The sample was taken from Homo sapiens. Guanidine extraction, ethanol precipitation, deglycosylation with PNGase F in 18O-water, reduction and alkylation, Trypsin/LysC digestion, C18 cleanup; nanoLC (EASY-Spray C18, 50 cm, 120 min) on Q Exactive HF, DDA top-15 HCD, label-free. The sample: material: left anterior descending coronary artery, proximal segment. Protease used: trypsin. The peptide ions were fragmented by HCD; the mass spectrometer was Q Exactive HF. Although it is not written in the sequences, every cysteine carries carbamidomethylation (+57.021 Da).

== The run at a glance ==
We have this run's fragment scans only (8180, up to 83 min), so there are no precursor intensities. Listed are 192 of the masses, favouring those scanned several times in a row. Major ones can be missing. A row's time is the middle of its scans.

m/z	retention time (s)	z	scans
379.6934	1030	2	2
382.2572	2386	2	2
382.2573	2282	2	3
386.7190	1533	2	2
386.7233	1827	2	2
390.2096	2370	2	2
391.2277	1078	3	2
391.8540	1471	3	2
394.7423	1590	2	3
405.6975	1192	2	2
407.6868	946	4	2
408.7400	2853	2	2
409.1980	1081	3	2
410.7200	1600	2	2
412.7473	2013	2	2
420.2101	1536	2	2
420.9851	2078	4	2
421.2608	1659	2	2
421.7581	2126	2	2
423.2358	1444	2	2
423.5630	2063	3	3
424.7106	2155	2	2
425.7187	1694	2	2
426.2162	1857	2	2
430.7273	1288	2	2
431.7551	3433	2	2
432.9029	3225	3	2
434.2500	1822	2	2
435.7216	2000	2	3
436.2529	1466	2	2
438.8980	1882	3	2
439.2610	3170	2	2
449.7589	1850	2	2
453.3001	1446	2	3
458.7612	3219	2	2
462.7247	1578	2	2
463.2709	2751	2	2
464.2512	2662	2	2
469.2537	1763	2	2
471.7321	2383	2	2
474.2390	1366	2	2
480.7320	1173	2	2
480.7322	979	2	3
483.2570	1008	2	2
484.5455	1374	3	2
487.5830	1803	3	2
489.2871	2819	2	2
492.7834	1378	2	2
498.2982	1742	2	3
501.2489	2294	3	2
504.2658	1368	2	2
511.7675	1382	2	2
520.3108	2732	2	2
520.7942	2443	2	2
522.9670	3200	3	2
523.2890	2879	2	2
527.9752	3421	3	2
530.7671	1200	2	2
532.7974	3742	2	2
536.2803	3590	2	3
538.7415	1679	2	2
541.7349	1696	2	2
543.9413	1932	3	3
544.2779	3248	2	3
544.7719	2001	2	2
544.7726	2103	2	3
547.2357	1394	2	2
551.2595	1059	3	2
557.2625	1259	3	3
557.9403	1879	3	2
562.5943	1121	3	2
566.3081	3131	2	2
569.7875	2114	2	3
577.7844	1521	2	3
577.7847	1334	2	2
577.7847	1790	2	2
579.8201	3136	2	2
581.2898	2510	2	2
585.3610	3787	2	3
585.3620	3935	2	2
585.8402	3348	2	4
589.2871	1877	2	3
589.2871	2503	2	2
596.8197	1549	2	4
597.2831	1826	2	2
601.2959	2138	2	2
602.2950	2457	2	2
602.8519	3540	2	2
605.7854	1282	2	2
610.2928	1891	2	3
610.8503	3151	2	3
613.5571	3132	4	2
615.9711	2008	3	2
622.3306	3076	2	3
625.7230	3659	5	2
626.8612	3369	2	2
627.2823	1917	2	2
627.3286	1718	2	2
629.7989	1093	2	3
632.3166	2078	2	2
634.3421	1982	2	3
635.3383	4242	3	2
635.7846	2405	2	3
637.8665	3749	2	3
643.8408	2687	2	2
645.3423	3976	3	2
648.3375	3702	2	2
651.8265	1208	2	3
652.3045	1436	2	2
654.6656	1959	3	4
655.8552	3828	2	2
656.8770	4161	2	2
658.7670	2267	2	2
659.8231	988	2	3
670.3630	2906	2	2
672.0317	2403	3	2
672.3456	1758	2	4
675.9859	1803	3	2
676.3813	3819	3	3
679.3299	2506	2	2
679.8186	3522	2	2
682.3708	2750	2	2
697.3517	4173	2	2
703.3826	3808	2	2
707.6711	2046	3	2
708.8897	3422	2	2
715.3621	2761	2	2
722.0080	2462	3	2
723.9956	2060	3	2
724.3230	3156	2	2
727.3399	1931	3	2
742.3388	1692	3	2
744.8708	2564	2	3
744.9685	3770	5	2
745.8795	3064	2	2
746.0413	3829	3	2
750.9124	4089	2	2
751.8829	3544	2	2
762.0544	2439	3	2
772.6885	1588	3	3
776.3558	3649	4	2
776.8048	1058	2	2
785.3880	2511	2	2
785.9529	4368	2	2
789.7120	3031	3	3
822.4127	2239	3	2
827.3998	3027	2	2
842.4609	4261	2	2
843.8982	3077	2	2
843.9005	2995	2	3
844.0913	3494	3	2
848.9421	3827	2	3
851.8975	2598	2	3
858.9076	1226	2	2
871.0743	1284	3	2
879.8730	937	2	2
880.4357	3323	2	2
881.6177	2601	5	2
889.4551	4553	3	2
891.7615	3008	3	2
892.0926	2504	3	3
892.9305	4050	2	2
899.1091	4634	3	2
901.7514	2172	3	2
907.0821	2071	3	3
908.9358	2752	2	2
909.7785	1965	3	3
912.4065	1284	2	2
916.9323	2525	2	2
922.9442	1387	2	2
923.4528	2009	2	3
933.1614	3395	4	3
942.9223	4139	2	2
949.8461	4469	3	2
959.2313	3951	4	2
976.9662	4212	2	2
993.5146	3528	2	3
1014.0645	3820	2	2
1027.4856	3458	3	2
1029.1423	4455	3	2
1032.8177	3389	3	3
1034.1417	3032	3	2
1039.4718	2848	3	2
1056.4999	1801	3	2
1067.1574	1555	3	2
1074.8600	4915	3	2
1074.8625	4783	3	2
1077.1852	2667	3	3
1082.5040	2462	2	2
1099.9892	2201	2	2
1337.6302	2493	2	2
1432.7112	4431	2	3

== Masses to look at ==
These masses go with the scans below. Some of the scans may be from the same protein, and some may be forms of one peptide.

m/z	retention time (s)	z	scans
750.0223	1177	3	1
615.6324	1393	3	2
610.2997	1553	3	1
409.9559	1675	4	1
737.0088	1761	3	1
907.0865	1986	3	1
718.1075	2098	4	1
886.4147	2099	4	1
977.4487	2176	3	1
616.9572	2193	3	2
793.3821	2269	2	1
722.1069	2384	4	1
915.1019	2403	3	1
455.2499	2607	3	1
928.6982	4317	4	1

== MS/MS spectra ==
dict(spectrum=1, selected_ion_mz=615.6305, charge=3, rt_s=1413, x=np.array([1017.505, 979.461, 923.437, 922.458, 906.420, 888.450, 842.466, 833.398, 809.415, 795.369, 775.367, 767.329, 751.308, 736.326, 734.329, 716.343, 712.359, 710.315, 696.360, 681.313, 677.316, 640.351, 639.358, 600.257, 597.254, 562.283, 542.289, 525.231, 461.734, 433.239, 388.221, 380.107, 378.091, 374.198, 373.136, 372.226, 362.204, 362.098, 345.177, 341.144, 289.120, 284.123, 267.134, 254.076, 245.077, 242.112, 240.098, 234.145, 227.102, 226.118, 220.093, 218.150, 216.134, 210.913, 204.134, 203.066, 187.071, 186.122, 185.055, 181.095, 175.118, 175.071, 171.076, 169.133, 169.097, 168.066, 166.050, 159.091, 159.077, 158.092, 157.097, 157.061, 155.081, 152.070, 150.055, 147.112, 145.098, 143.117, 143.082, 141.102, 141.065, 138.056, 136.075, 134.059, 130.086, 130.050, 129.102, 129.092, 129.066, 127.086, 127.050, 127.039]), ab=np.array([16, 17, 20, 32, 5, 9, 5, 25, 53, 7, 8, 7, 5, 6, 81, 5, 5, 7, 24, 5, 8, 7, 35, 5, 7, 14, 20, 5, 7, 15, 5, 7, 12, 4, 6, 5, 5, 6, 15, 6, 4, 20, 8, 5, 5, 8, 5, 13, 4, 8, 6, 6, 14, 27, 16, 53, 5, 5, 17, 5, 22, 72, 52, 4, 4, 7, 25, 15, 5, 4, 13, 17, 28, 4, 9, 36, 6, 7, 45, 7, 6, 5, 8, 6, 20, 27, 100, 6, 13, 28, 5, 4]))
Potential peptides:
* VGP(ox)P(ox)GPSGNAGP(ox)P(ox)GPP(ox)GPAGK (confidence 0.30)
* VGPP(ox)GP(ox)SGNAGP(ox)P(ox)GPP(ox)GPAGK (confidence 0.30)
Too few site-determining ions to place the modification firmly.
From: Collagen alpha-1(I) chain (COL1A1, P02452), if the peptide is right
Annotation (best match): y1 147.11; y2 204.13; y4 372.23; y6 542.29; y7 639.36; y8 696.36; y9 809.42; y10 922.46; y10^2 461.73; b2 157.10; b8 681.31; b9 795.37; b11 923.44; y1-17 130.09; y2-18 186.12; a2 129.10; internal GPA 226.12; internal GPS 242.11; internal GP(ox)P(ox) 284.12; internal GP(ox)P(ox)G 341.14; internal P(ox)P(ox)GPSG 525.23

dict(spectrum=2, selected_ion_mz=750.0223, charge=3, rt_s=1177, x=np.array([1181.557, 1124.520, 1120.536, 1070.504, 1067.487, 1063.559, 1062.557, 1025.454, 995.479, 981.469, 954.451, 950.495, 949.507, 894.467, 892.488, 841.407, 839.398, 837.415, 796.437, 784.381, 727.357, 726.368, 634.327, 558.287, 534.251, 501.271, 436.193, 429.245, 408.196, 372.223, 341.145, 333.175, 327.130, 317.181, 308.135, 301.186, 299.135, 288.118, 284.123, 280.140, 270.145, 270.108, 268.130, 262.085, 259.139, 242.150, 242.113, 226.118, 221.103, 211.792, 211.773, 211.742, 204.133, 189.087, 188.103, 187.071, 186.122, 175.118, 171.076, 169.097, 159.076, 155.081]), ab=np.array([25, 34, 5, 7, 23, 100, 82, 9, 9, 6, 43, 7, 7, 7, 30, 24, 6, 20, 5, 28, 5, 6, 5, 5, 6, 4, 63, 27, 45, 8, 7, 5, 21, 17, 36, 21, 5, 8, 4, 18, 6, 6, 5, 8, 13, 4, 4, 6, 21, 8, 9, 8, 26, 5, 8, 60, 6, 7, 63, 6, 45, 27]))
Potential peptides:
* GETGPAGRP(ox)GEVGP(ox)P(ox)GP(ox)P(ox)GPAGEK (confidence 0.65)
* GETGP(ox)AGRPGEVGP(ox)P(ox)GP(ox)P(ox)GPAGEK (confidence 0.05)
Too few site-determining ions to place the modification firmly.
From: Collagen alpha-1(I) chain (COL1A1, P02452), if the peptide is right
Annotation (best match): y3 333.18; y5 501.27; y6 558.29; y8 784.38; y9 841.41; y10 954.45; y11 1067.49; y11^2 534.25; b2 187.07; b3 288.12; b9 839.40; b11 1025.45; b12 1124.52; b13 1181.56; b3-18 270.11; b4-18 327.13; a2 159.08; internal GPA 226.12; internal P(ox)GP 268.13; internal VGP(ox) 270.15; internal GP(ox)P(ox) 284.12; internal GP(ox)P(ox)G 341.15

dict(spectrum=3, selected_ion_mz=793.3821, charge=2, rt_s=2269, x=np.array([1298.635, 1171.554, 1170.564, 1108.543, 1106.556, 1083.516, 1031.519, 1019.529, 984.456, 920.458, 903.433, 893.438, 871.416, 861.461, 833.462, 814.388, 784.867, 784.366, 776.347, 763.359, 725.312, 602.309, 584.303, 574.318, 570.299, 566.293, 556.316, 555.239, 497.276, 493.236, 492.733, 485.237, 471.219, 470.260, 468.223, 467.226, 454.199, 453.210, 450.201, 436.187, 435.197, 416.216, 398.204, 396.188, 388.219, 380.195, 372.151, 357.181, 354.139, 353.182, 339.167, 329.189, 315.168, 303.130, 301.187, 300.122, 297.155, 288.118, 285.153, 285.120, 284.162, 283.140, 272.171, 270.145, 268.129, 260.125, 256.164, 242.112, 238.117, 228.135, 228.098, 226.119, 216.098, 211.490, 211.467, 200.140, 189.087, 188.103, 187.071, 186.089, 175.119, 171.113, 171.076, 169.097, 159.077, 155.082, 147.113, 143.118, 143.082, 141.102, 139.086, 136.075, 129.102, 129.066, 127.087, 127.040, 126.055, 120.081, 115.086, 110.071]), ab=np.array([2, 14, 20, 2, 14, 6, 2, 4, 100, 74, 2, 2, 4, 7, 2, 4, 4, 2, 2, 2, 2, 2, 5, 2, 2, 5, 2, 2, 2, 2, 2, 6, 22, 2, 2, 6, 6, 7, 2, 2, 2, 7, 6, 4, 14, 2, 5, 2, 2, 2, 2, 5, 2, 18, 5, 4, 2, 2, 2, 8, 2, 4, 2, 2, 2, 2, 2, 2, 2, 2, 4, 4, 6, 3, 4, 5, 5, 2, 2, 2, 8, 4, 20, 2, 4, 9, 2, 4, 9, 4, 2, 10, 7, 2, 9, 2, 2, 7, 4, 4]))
Potential peptides:
* STGGISVP(ox)GPM(ox)GPSGPR (confidence 0.50)
* STGGISVP(ox)GP(ox)MGPSGPR (confidence 0.20)
Too few site-determining ions to place the modification firmly.
From: Collagen alpha-1(I) chain (COL1A1, P02452), if the peptide is right
Annotation (best match): y1 175.12; y2 272.17; y3 329.19; y6 570.30; y8 814.39; y9 871.42; y10 984.46; y10^2 492.73; y11 1083.52; b2 189.09; b4 303.13; b5 416.22; b7 602.31; y10-64 920.46; y11-64 1019.53; y12-64 1106.56; b2-18 171.08; b3-18 228.10; b4-18 285.12; b5-18 398.20; b6-18 485.24; b7-18 584.30; a5 388.22; a7 574.32; precursor-17^2 784.87; internal TGG 216.10; internal GGI 228.14; internal GPS 242.11; internal P(ox)GP 268.13; internal VP(ox)G 270.15; internal GGIS 315.17; internal PSGP 339.17; y10^2 M+1 493.24

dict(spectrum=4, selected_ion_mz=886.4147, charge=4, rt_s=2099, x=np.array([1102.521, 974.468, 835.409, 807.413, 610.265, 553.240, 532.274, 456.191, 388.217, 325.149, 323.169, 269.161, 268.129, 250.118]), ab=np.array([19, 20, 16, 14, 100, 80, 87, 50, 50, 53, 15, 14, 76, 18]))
Potential peptides:
* GPP(ox)GPMGPPGLAGP(ox)P(ox)GESGREGAP(ox)GAEGSPGRDGSP(ox)GAK (confidence 0.15)
* GP(ox)PGPMGPPGLAGPP(ox)GESGREGAP(ox)GAEGSP(ox)GRDGSP(ox)GAK (confidence 0.15)
Too few site-determining ions to place the modification firmly.
From: Collagen alpha-1(I) chain (COL1A1, P02452), if the peptide is right
Annotation (best match): y4 388.22; y6 532.27; b3 268.13; b4 325.15; b6 553.24; b7 610.27; b11 974.47; b13 1102.52; b3-18 250.12; internal P(ox)GPMG 456.19

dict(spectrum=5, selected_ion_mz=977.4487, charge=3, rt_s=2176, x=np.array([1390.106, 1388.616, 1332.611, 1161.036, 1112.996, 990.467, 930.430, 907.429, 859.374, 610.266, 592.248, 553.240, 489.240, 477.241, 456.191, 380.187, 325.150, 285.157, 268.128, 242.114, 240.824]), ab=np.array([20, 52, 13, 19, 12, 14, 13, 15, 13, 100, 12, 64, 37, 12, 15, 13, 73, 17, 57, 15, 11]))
Potential peptides:
* GPP(ox)GPMGPP(ox)GLAGP(ox)PGESGREGAP(ox)GAEGSP(ox)GR (confidence 0.15)
* GPP(ox)GPMGP(ox)PGLAGPP(ox)GESGREGAP(ox)GAEGSP(ox)GR (confidence 0.15)
* GPP(ox)GPMGPPGLAGP(ox)P(ox)GESGREGAP(ox)GAEGSP(ox)GR (confidence 0.05)
* GPP(ox)GPMGP(ox)P(ox)GLAGPPGESGREGAP(ox)GAEGSP(ox)GR (confidence 0.05)
Too few site-determining ions to place the modification firmly.
From: Collagen alpha-1(I) chain (COL1A1, P02452), if the peptide is right
Annotation (best match): y5 489.24; y9 859.37; y10 930.43; y25^2 1161.04; y30^2 1388.62; b3 268.13; b4 325.15; b6 553.24; b7 610.27; b11 990.47; b7-18 592.25; b25-17^2 1113.00; internal AGP(ox) 242.11; internal P(ox)GPMG 456.19

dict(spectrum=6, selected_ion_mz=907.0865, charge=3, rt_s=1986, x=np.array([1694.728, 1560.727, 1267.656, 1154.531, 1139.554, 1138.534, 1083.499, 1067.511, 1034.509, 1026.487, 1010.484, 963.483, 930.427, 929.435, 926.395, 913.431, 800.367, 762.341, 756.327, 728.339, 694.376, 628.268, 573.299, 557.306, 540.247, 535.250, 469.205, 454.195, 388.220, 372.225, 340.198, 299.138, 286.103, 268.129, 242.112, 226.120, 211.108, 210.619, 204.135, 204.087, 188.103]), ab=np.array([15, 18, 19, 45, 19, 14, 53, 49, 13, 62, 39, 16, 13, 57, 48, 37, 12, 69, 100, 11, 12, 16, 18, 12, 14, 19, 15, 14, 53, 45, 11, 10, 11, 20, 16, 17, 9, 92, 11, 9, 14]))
Potential peptides:
* GAP(ox)GDRGEP(ox)GPP(ox)GPAGFAGPP(ox)GADGQP(ox)GAK (confidence 0.25)
From: Collagen alpha-1(I) chain (COL1A1, P02452), if the peptide is right
Annotation: y4 388.22; y6 573.30; y10 929.44; y11 1026.49; y12 1083.50; y13 1154.53; b3 242.11; b4 299.14; b8 756.33; b10 926.40; internal PP(ox) 211.11; internal GPA 226.12; internal P(ox)GP 268.13; internal P(ox)GD 286.10; internal PP(ox)GAD 454.20; internal P(ox)GPP(ox)GP 535.25; internal P(ox)GDRGE 628.27

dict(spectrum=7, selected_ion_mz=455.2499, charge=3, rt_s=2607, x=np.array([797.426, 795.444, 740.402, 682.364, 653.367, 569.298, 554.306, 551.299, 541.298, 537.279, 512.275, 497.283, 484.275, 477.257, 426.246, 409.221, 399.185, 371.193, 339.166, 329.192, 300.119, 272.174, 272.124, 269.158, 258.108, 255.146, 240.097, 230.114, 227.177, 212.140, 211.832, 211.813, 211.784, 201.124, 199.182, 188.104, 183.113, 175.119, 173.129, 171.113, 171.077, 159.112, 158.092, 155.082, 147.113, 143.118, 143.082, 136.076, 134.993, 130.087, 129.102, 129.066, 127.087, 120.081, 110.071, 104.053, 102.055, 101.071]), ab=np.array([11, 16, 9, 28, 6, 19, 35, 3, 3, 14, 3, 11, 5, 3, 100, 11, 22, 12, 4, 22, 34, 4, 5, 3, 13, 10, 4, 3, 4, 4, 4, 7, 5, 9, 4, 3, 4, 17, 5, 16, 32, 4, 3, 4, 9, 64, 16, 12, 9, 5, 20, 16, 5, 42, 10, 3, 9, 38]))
Potential peptides:
* GLP(ox)GEVLGAQPGPR (confidence 0.70)
From: Collagen alpha-2(IV) chain (COL4A2, P08572), if the peptide is right
Annotation: y1 175.12; y2 272.17; y3 329.19; y4 426.25; y5 554.31; y8 795.44; y10^2 512.28; b2 171.11; b6 569.30; b7 682.36; y1-17 158.09; y2-17 255.15; y4-17 409.22; y5-17 537.28; a2 143.12; a6 541.30; internal PG-28 127.09; internal GA 129.07; internal P(ox)G-28 143.08; internal PG 155.08; internal P(ox)G 171.08; internal P(ox)GE 300.12; internal P(ox)GEV 399.19; imm(Q) 101.07; imm(E) 102.06

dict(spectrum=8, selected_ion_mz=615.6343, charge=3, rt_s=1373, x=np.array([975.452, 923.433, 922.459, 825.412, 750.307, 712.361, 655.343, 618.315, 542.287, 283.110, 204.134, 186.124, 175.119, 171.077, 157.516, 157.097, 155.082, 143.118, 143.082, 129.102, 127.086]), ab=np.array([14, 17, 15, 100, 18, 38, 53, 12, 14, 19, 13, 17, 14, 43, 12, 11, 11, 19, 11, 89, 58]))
Potential peptides:
* VGP(ox)P(ox)GPSGNAGPP(ox)GP(ox)P(ox)GPAGK (confidence 0.15)
* VGPP(ox)GP(ox)SGNAGPP(ox)GP(ox)P(ox)GPAGK (confidence 0.15)
Too few site-determining ions to place the modification firmly.
From: Collagen alpha-1(I) chain (COL1A1, P02452), if the peptide is right
Annotation (best match): y2 204.13; y6 542.29; y7 655.34; y8 712.36; y9 825.41; y10 922.46; b2 157.10; b11 923.43; y2-18 186.12; a2 129.10; internal GP-28 127.09; internal GP(ox)-28 143.08; internal GP 155.08; internal GP(ox) 171.08

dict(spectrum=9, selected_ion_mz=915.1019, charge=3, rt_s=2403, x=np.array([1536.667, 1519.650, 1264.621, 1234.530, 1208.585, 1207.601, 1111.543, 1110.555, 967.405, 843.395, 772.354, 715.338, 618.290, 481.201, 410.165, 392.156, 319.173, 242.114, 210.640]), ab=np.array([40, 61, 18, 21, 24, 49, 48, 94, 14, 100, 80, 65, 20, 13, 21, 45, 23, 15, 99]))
Potential peptides:
* QGPSGASGERGPP(ox)GPMGPPGLAGPP(ox)GESGR (confidence 0.35)
From: Collagen alpha-1(I) chain (COL1A1, P02452), if the peptide is right
Annotation: y3 319.17; y6 618.29; y7 715.34; y8 772.35; y9 843.40; y12 1110.56; y13 1207.60; y14 1264.62; b17 1536.67; b5-17 410.17; b6-17 481.20; b11-17 967.41; b14-17 1234.53; b17-17 1519.65; internal GPS 242.11

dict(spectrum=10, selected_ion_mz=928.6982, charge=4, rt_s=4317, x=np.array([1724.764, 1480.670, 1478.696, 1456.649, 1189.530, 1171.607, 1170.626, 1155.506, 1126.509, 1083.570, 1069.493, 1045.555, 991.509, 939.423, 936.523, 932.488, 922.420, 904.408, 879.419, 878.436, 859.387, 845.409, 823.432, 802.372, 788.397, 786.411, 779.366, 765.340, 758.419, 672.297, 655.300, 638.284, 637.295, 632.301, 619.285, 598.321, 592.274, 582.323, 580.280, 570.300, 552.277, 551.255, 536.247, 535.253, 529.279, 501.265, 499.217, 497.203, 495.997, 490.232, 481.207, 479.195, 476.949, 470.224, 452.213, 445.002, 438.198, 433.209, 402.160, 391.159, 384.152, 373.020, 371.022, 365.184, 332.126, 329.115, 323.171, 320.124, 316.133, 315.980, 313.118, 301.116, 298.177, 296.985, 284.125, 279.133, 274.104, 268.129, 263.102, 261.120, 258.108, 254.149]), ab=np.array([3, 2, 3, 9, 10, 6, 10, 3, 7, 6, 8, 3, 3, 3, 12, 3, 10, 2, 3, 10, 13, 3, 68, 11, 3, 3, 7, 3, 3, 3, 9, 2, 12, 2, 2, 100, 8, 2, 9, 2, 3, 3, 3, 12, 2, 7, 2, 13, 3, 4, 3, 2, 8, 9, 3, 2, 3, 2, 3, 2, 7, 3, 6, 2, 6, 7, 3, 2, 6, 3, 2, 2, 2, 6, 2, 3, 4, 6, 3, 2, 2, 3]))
Potential peptides:
* TGDAGPVGPP(ox)GP(ox)PGP(ox)PGP(ox)PGPPSAGFDFSFLPQPPQEK (confidence 0.05)
* TGDAGPVGP(ox)PGPP(ox)GP(ox)PGP(ox)PGPPSAGFDFSFLPQPPQEK (confidence 0.05)
* TGDAGPVGP(ox)PGP(ox)PGPP(ox)GP(ox)PGPPSAGFDFSFLPQPPQEK (confidence 0.05)
* TGDAGPVGP(ox)PGP(ox)PGP(ox)PGPP(ox)GPPSAGFDFSFLPQPPQEK (confidence 0.05)
Too few site-determining ions to place the modification firmly.
From: Collagen alpha-1(I) chain (COL1A1, P02452), if the peptide is right
Annotation (best match): y4 501.27; y5 598.32; y7 823.43; y8 936.52; y9 1083.57; y10 1170.63; b3 274.10; b5 402.16; b6 499.22; b8 655.30; b11 922.42; b14 1189.53; b17 1456.65; y15-18^2 845.41; b5-18 384.15; b6-18 481.21; b7-18 580.28; b8-18 637.30; b11-18 904.41; internal GPV 254.15; internal QE 258.11; internal FD 263.10; internal GPP(ox) 268.13; internal P(ox)GP(ox) 284.13; internal GFD 320.12; internal PQP 323.17; internal AGFD 391.16; internal P(ox)GP(ox)PG 438.20; internal PPQE 452.21; internal FDFS 497.20; internal PP(ox)GP(ox)PG 535.25

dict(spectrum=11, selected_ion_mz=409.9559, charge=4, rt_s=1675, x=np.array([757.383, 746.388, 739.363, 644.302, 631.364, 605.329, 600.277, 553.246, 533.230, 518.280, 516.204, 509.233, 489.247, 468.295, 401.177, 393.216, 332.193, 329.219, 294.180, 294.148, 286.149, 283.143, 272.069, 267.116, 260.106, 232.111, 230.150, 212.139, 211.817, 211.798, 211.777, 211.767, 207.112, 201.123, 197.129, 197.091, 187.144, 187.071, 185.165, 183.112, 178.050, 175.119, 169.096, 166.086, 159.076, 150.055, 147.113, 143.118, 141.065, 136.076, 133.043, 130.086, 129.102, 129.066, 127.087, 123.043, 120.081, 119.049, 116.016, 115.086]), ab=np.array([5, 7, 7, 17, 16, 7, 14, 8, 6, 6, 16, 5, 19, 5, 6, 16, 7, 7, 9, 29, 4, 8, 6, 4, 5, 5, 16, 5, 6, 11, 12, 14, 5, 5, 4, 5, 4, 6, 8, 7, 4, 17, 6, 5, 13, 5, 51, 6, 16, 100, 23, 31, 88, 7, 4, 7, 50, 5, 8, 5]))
Potential peptides:
* REDDKLVVECVM(ox)K (confidence 0.99)
From: Fatty acid-binding protein, adipocyte (FABP4, P15090)
Annotation: y1 147.11; y2 294.15; y3 393.22; y4 553.25; b2 286.15; b3 401.18; b4 516.20; b5 644.30; b6 757.38; y1-18 129.10; y1-17 130.09; y2-64 230.15; y3-64 329.22; y4-64 489.25; imm(C(cam)) 133.04

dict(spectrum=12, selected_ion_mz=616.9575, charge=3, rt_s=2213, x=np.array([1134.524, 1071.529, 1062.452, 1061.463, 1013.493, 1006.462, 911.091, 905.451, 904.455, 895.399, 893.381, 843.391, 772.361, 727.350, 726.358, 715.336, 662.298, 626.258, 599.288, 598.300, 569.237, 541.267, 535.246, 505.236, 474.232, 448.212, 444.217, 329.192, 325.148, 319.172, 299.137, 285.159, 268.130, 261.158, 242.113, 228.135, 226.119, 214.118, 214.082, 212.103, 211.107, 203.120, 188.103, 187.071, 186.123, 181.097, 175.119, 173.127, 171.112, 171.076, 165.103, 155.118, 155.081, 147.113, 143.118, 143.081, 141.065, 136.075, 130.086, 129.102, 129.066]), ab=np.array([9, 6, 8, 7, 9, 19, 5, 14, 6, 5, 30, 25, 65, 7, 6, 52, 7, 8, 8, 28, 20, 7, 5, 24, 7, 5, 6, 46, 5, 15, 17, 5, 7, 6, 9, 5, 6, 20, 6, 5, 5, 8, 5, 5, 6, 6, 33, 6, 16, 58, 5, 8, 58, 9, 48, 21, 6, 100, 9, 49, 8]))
Potential peptides:
* GPP(ox)GPM(ox)GPP(ox)GLAGPP(ox)GESGR (confidence 0.30)
* GPP(ox)GP(ox)MGPP(ox)GLAGPP(ox)GESGR (confidence 0.25)
Too few site-determining ions to place the modification firmly.
From: Collagen alpha-1(I) chain (COL1A1, P02452), if the peptide is right
Annotation (best match): y1 175.12; y3 319.17; y4 448.21; y5 505.24; y7 715.34; y8 772.36; y9 843.39; y11 1013.49; b2 155.08; b3 268.13; b4 325.15; b6 569.24; b7 626.26; b10 893.38; b11 1006.46; b13 1134.52; internal AGP 226.12

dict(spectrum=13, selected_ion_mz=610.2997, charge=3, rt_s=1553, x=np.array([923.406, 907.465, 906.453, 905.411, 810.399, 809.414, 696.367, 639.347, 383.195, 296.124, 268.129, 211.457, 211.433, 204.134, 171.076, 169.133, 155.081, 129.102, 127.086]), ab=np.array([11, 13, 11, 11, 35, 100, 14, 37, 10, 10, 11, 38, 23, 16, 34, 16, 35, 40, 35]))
Potential peptides:
* VGP(ox)P(ox)GPSGNAGPP(ox)GPP(ox)GPAGK (confidence 0.15)
* VGPP(ox)GP(ox)SGNAGPP(ox)GPP(ox)GPAGK (confidence 0.15)
Too few site-determining ions to place the modification firmly.
From: Collagen alpha-1(I) chain (COL1A1, P02452), if the peptide is right
Annotation (best match): y2 204.13; y7 639.35; y8 696.37; y9 809.41; y10 906.45; b4 383.20; b11 923.41; b11-18 905.41; a2 129.10; internal GP-28 127.09; internal GP 155.08; internal GP(ox) 171.08; internal P(ox)GP 268.13

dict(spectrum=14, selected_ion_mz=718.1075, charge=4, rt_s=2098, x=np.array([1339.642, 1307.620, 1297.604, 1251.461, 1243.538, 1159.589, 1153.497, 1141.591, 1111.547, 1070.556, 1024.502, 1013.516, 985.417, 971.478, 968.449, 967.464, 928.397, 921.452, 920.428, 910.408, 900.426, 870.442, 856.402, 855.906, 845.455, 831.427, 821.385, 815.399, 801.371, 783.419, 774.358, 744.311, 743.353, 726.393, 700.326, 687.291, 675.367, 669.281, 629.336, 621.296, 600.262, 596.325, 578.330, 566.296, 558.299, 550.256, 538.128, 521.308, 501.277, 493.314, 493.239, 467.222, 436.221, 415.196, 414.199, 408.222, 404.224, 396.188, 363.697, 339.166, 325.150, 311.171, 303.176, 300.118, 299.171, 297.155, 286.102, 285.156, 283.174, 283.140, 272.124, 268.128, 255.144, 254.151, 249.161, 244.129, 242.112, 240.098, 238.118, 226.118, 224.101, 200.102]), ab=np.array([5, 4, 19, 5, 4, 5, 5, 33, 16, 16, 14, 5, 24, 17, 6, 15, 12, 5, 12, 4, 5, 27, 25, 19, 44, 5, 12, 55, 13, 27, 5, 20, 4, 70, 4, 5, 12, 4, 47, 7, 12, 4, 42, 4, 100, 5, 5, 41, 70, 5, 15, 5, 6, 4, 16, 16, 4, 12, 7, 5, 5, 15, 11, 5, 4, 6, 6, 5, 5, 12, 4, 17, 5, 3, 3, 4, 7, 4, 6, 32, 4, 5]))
Potential peptides:
* GLTGPIGPP(ox)GPAGAP(ox)GDKGESGPSGPAGPTGAR (confidence 0.35)
From: Collagen alpha-1(I) chain (COL1A1, P02452), if the peptide is right
Annotation: y3 303.18; y4 404.22; y5 501.28; y6 558.30; y7 629.34; y8 726.39; y8^2 363.70; y9 783.42; y10 870.44; y12 1024.50; y13 1111.55; y15 1297.60; y19^2 855.91; y28^3 815.40; y31^3 900.43; b14 1159.59; b3-18 254.15; b4-18 311.17; b5-18 408.22; b6-18 521.31; b7-18 578.33; b10-18 845.46; b13-18 1070.56; b14-18 1141.59; b32-17^2 1339.64; internal AGA 200.10; internal GPA 226.12; internal GAP(ox) 242.11; internal DK 244.13; internal GPP(ox) 268.13; internal GPAG 283.14; internal P(ox)GD 286.10; internal PAGA 297.16; internal GPP(ox)G 325.15; internal P(ox)GPA 339.17; internal P(ox)GPAG 396.19; internal P(ox)GDK 414.20; internal PP(ox)GPA 436.22; internal P(ox)GPAGA 467.22; internal PP(ox)GPAG 493.24; internal P(ox)GDKGE 600.26; y19^2 M+1 856.40

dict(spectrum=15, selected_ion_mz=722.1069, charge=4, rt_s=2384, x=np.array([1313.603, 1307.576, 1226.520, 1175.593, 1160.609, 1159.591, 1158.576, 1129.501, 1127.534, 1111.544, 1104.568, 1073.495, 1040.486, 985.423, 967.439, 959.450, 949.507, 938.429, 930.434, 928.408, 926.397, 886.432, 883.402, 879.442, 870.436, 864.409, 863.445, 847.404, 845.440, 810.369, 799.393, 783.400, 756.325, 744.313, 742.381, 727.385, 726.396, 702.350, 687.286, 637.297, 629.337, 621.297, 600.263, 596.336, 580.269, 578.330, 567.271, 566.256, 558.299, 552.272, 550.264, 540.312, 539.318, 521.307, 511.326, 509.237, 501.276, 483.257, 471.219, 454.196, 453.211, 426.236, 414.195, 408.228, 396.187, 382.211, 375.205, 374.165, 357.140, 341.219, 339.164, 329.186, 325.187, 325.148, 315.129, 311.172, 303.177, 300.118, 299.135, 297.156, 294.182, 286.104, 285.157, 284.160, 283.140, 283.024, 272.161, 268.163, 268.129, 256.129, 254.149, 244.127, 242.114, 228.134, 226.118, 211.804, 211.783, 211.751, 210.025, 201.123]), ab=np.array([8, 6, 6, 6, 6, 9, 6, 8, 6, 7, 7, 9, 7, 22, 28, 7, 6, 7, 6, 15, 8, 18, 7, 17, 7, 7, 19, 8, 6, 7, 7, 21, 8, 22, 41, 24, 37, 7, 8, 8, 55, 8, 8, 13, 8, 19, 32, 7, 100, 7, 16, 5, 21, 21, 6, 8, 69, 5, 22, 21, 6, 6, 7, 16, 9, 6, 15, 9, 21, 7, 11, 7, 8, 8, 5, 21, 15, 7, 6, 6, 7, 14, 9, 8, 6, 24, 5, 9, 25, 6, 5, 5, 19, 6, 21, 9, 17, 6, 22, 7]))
Potential peptides:
* GLTGPIGPP(ox)GP(ox)AGAP(ox)GDKGESGPSGPAGPTGAR (confidence 0.40)
* GLTGPIGPP(ox)GP(ox)AGAPGDKGESGPSGP(ox)AGPTGAR (confidence 0.10)
* GLTGPIGPP(ox)GPAGAP(ox)GDKGESGPSGP(ox)AGPTGAR (confidence 0.05)
* GLTGPIGP(ox)P(ox)GPAGAP(ox)GDKGESGPSGPAGPTGAR (confidence 0.05)
Too few site-determining ions to place the modification firmly.
From: Collagen alpha-1(I) chain (COL1A1, P02452), if the peptide is right
Annotation (best match): y3 303.18; y5 501.28; y6 558.30; y7 629.34; y8 726.40; y9 783.40; y10 870.44; y13 1111.54; y18^2 799.39; y22^3 637.30; y24^2 1040.49; b3 272.16; b4 329.19; b5 426.24; b6 539.32; b7 596.34; b13 1104.57; b14 1175.59; y19-17^2 847.40; b3-18 254.15; b4-18 311.17; b5-18 408.23; b6-18 521.31; b7-18 578.33; b10-18 845.44; a6 511.33; internal GPA 226.12; internal GP(ox)A 242.11; internal TGP 256.13; internal GPP(ox) 268.13; internal GPI 268.16; internal GPAG 283.14; internal P(ox)GD 286.10; internal GP(ox)AG 299.14; internal GPP(ox)G 325.15; internal GPIG 325.19; internal PSGP 339.16; internal AP(ox)GD 357.14; internal P(ox)GDK 414.20; internal P(ox)GDKG 471.22; internal PP(ox)GP(ox)AG 509.24; internal P(ox)GDKGE 600.26

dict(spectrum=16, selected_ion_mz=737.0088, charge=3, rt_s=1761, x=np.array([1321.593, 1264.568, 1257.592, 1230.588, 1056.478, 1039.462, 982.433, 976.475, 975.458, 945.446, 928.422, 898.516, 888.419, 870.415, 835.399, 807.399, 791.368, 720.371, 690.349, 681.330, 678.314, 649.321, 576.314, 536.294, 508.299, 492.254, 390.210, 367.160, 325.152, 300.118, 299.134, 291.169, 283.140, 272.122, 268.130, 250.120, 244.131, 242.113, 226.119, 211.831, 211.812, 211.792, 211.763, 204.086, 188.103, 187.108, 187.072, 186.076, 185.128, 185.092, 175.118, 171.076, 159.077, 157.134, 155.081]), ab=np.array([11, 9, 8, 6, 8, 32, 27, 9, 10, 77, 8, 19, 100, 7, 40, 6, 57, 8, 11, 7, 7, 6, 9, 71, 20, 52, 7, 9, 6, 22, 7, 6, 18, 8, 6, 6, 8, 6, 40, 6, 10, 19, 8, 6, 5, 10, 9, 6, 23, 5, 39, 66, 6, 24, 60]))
Potential peptides:
* RGPPGAP(ox)GEM(ox)GPQGPP(ox)GEP(ox)GFR (confidence 0.35)
From: Collagen alpha-2(IV) chain (COL4A2, P08572), if the peptide is right
Annotation: y1 175.12; y4 492.25; y6 678.31; y7 791.37; y8 888.42; y9 945.45; b6 536.29; b9 835.40; b10 982.43; b11 1039.46; b13 1264.57; b14 1321.59; y8-18 870.42; y9-17 928.42; y10-17 1056.48; b11-64 975.46; b14-64 1257.59; a6 508.30; internal GP 155.08; internal GE-28 159.08; internal P(ox)G 171.08; internal AP(ox) 185.09; internal GE 187.07; internal PQ 226.12; internal GAP(ox) 242.11; internal GPP(ox) 268.13; internal GPQ 283.14; internal GAP(ox)G 299.13; internal P(ox)GE 300.12; internal GPP(ox)G 325.15

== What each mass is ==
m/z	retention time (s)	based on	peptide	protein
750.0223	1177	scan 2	GETGPAGRP(ox)GEVGP(ox)P(ox)GP(ox)P(ox)GPAGEK (uncertain)	COL1A1, if the peptide is right
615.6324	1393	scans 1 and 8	VGP(ox)P(ox)GPSGNAGP(ox)P(ox)GPP(ox)GPAGK (only a guess)	COL1A1, if the peptide is right
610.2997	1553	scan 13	VGP(ox)P(ox)GPSGNAGPP(ox)GPP(ox)GPAGK (only a guess)	COL1A1, if the peptide is right
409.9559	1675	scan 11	REDDKLVVECVM(ox)K	FABP4
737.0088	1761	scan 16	RGPPGAP(ox)GEM(ox)GPQGPP(ox)GEP(ox)GFR (only a guess)	COL4A2, if the peptide is right
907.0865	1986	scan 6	GAP(ox)GDRGEP(ox)GPP(ox)GPAGFAGPP(ox)GADGQP(ox)GAK (only a guess)	COL1A1, if the peptide is right
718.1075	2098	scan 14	GLTGPIGPP(ox)GPAGAP(ox)GDKGESGPSGPAGPTGAR (only a guess)	COL1A1, if the peptide is right
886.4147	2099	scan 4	GPP(ox)GPMGPPGLAGP(ox)P(ox)GESGREGAP(ox)GAEGSPGRDGSP(ox)GAK (only a guess)	COL1A1, if the peptide is right
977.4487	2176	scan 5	GPP(ox)GPMGPP(ox)GLAGP(ox)PGESGREGAP(ox)GAEGSP(ox)GR (only a guess)	COL1A1, if the peptide is right
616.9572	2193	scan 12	GPP(ox)GPM(ox)GPP(ox)GLAGPP(ox)GESGR (only a guess)	COL1A1, if the peptide is right
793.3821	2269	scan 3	STGGISVP(ox)GPM(ox)GPSGPR (uncertain)	COL1A1, if the peptide is right
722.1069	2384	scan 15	GLTGPIGPP(ox)GP(ox)AGAP(ox)GDKGESGPSGPAGPTGAR (only a guess)	COL1A1, if the peptide is right
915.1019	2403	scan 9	QGPSGASGERGPP(ox)GPMGPPGLAGPP(ox)GESGR (only a guess)	COL1A1, if the peptide is right
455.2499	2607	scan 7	GLP(ox)GEVLGAQPGPR (uncertain)	COL4A2, if the peptide is right
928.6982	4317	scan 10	TGDAGPVGPP(ox)GP(ox)PGP(ox)PGP(ox)PGPPSAGFDFSFLPQPPQEK (only a guess)	COL1A1, if the peptide is right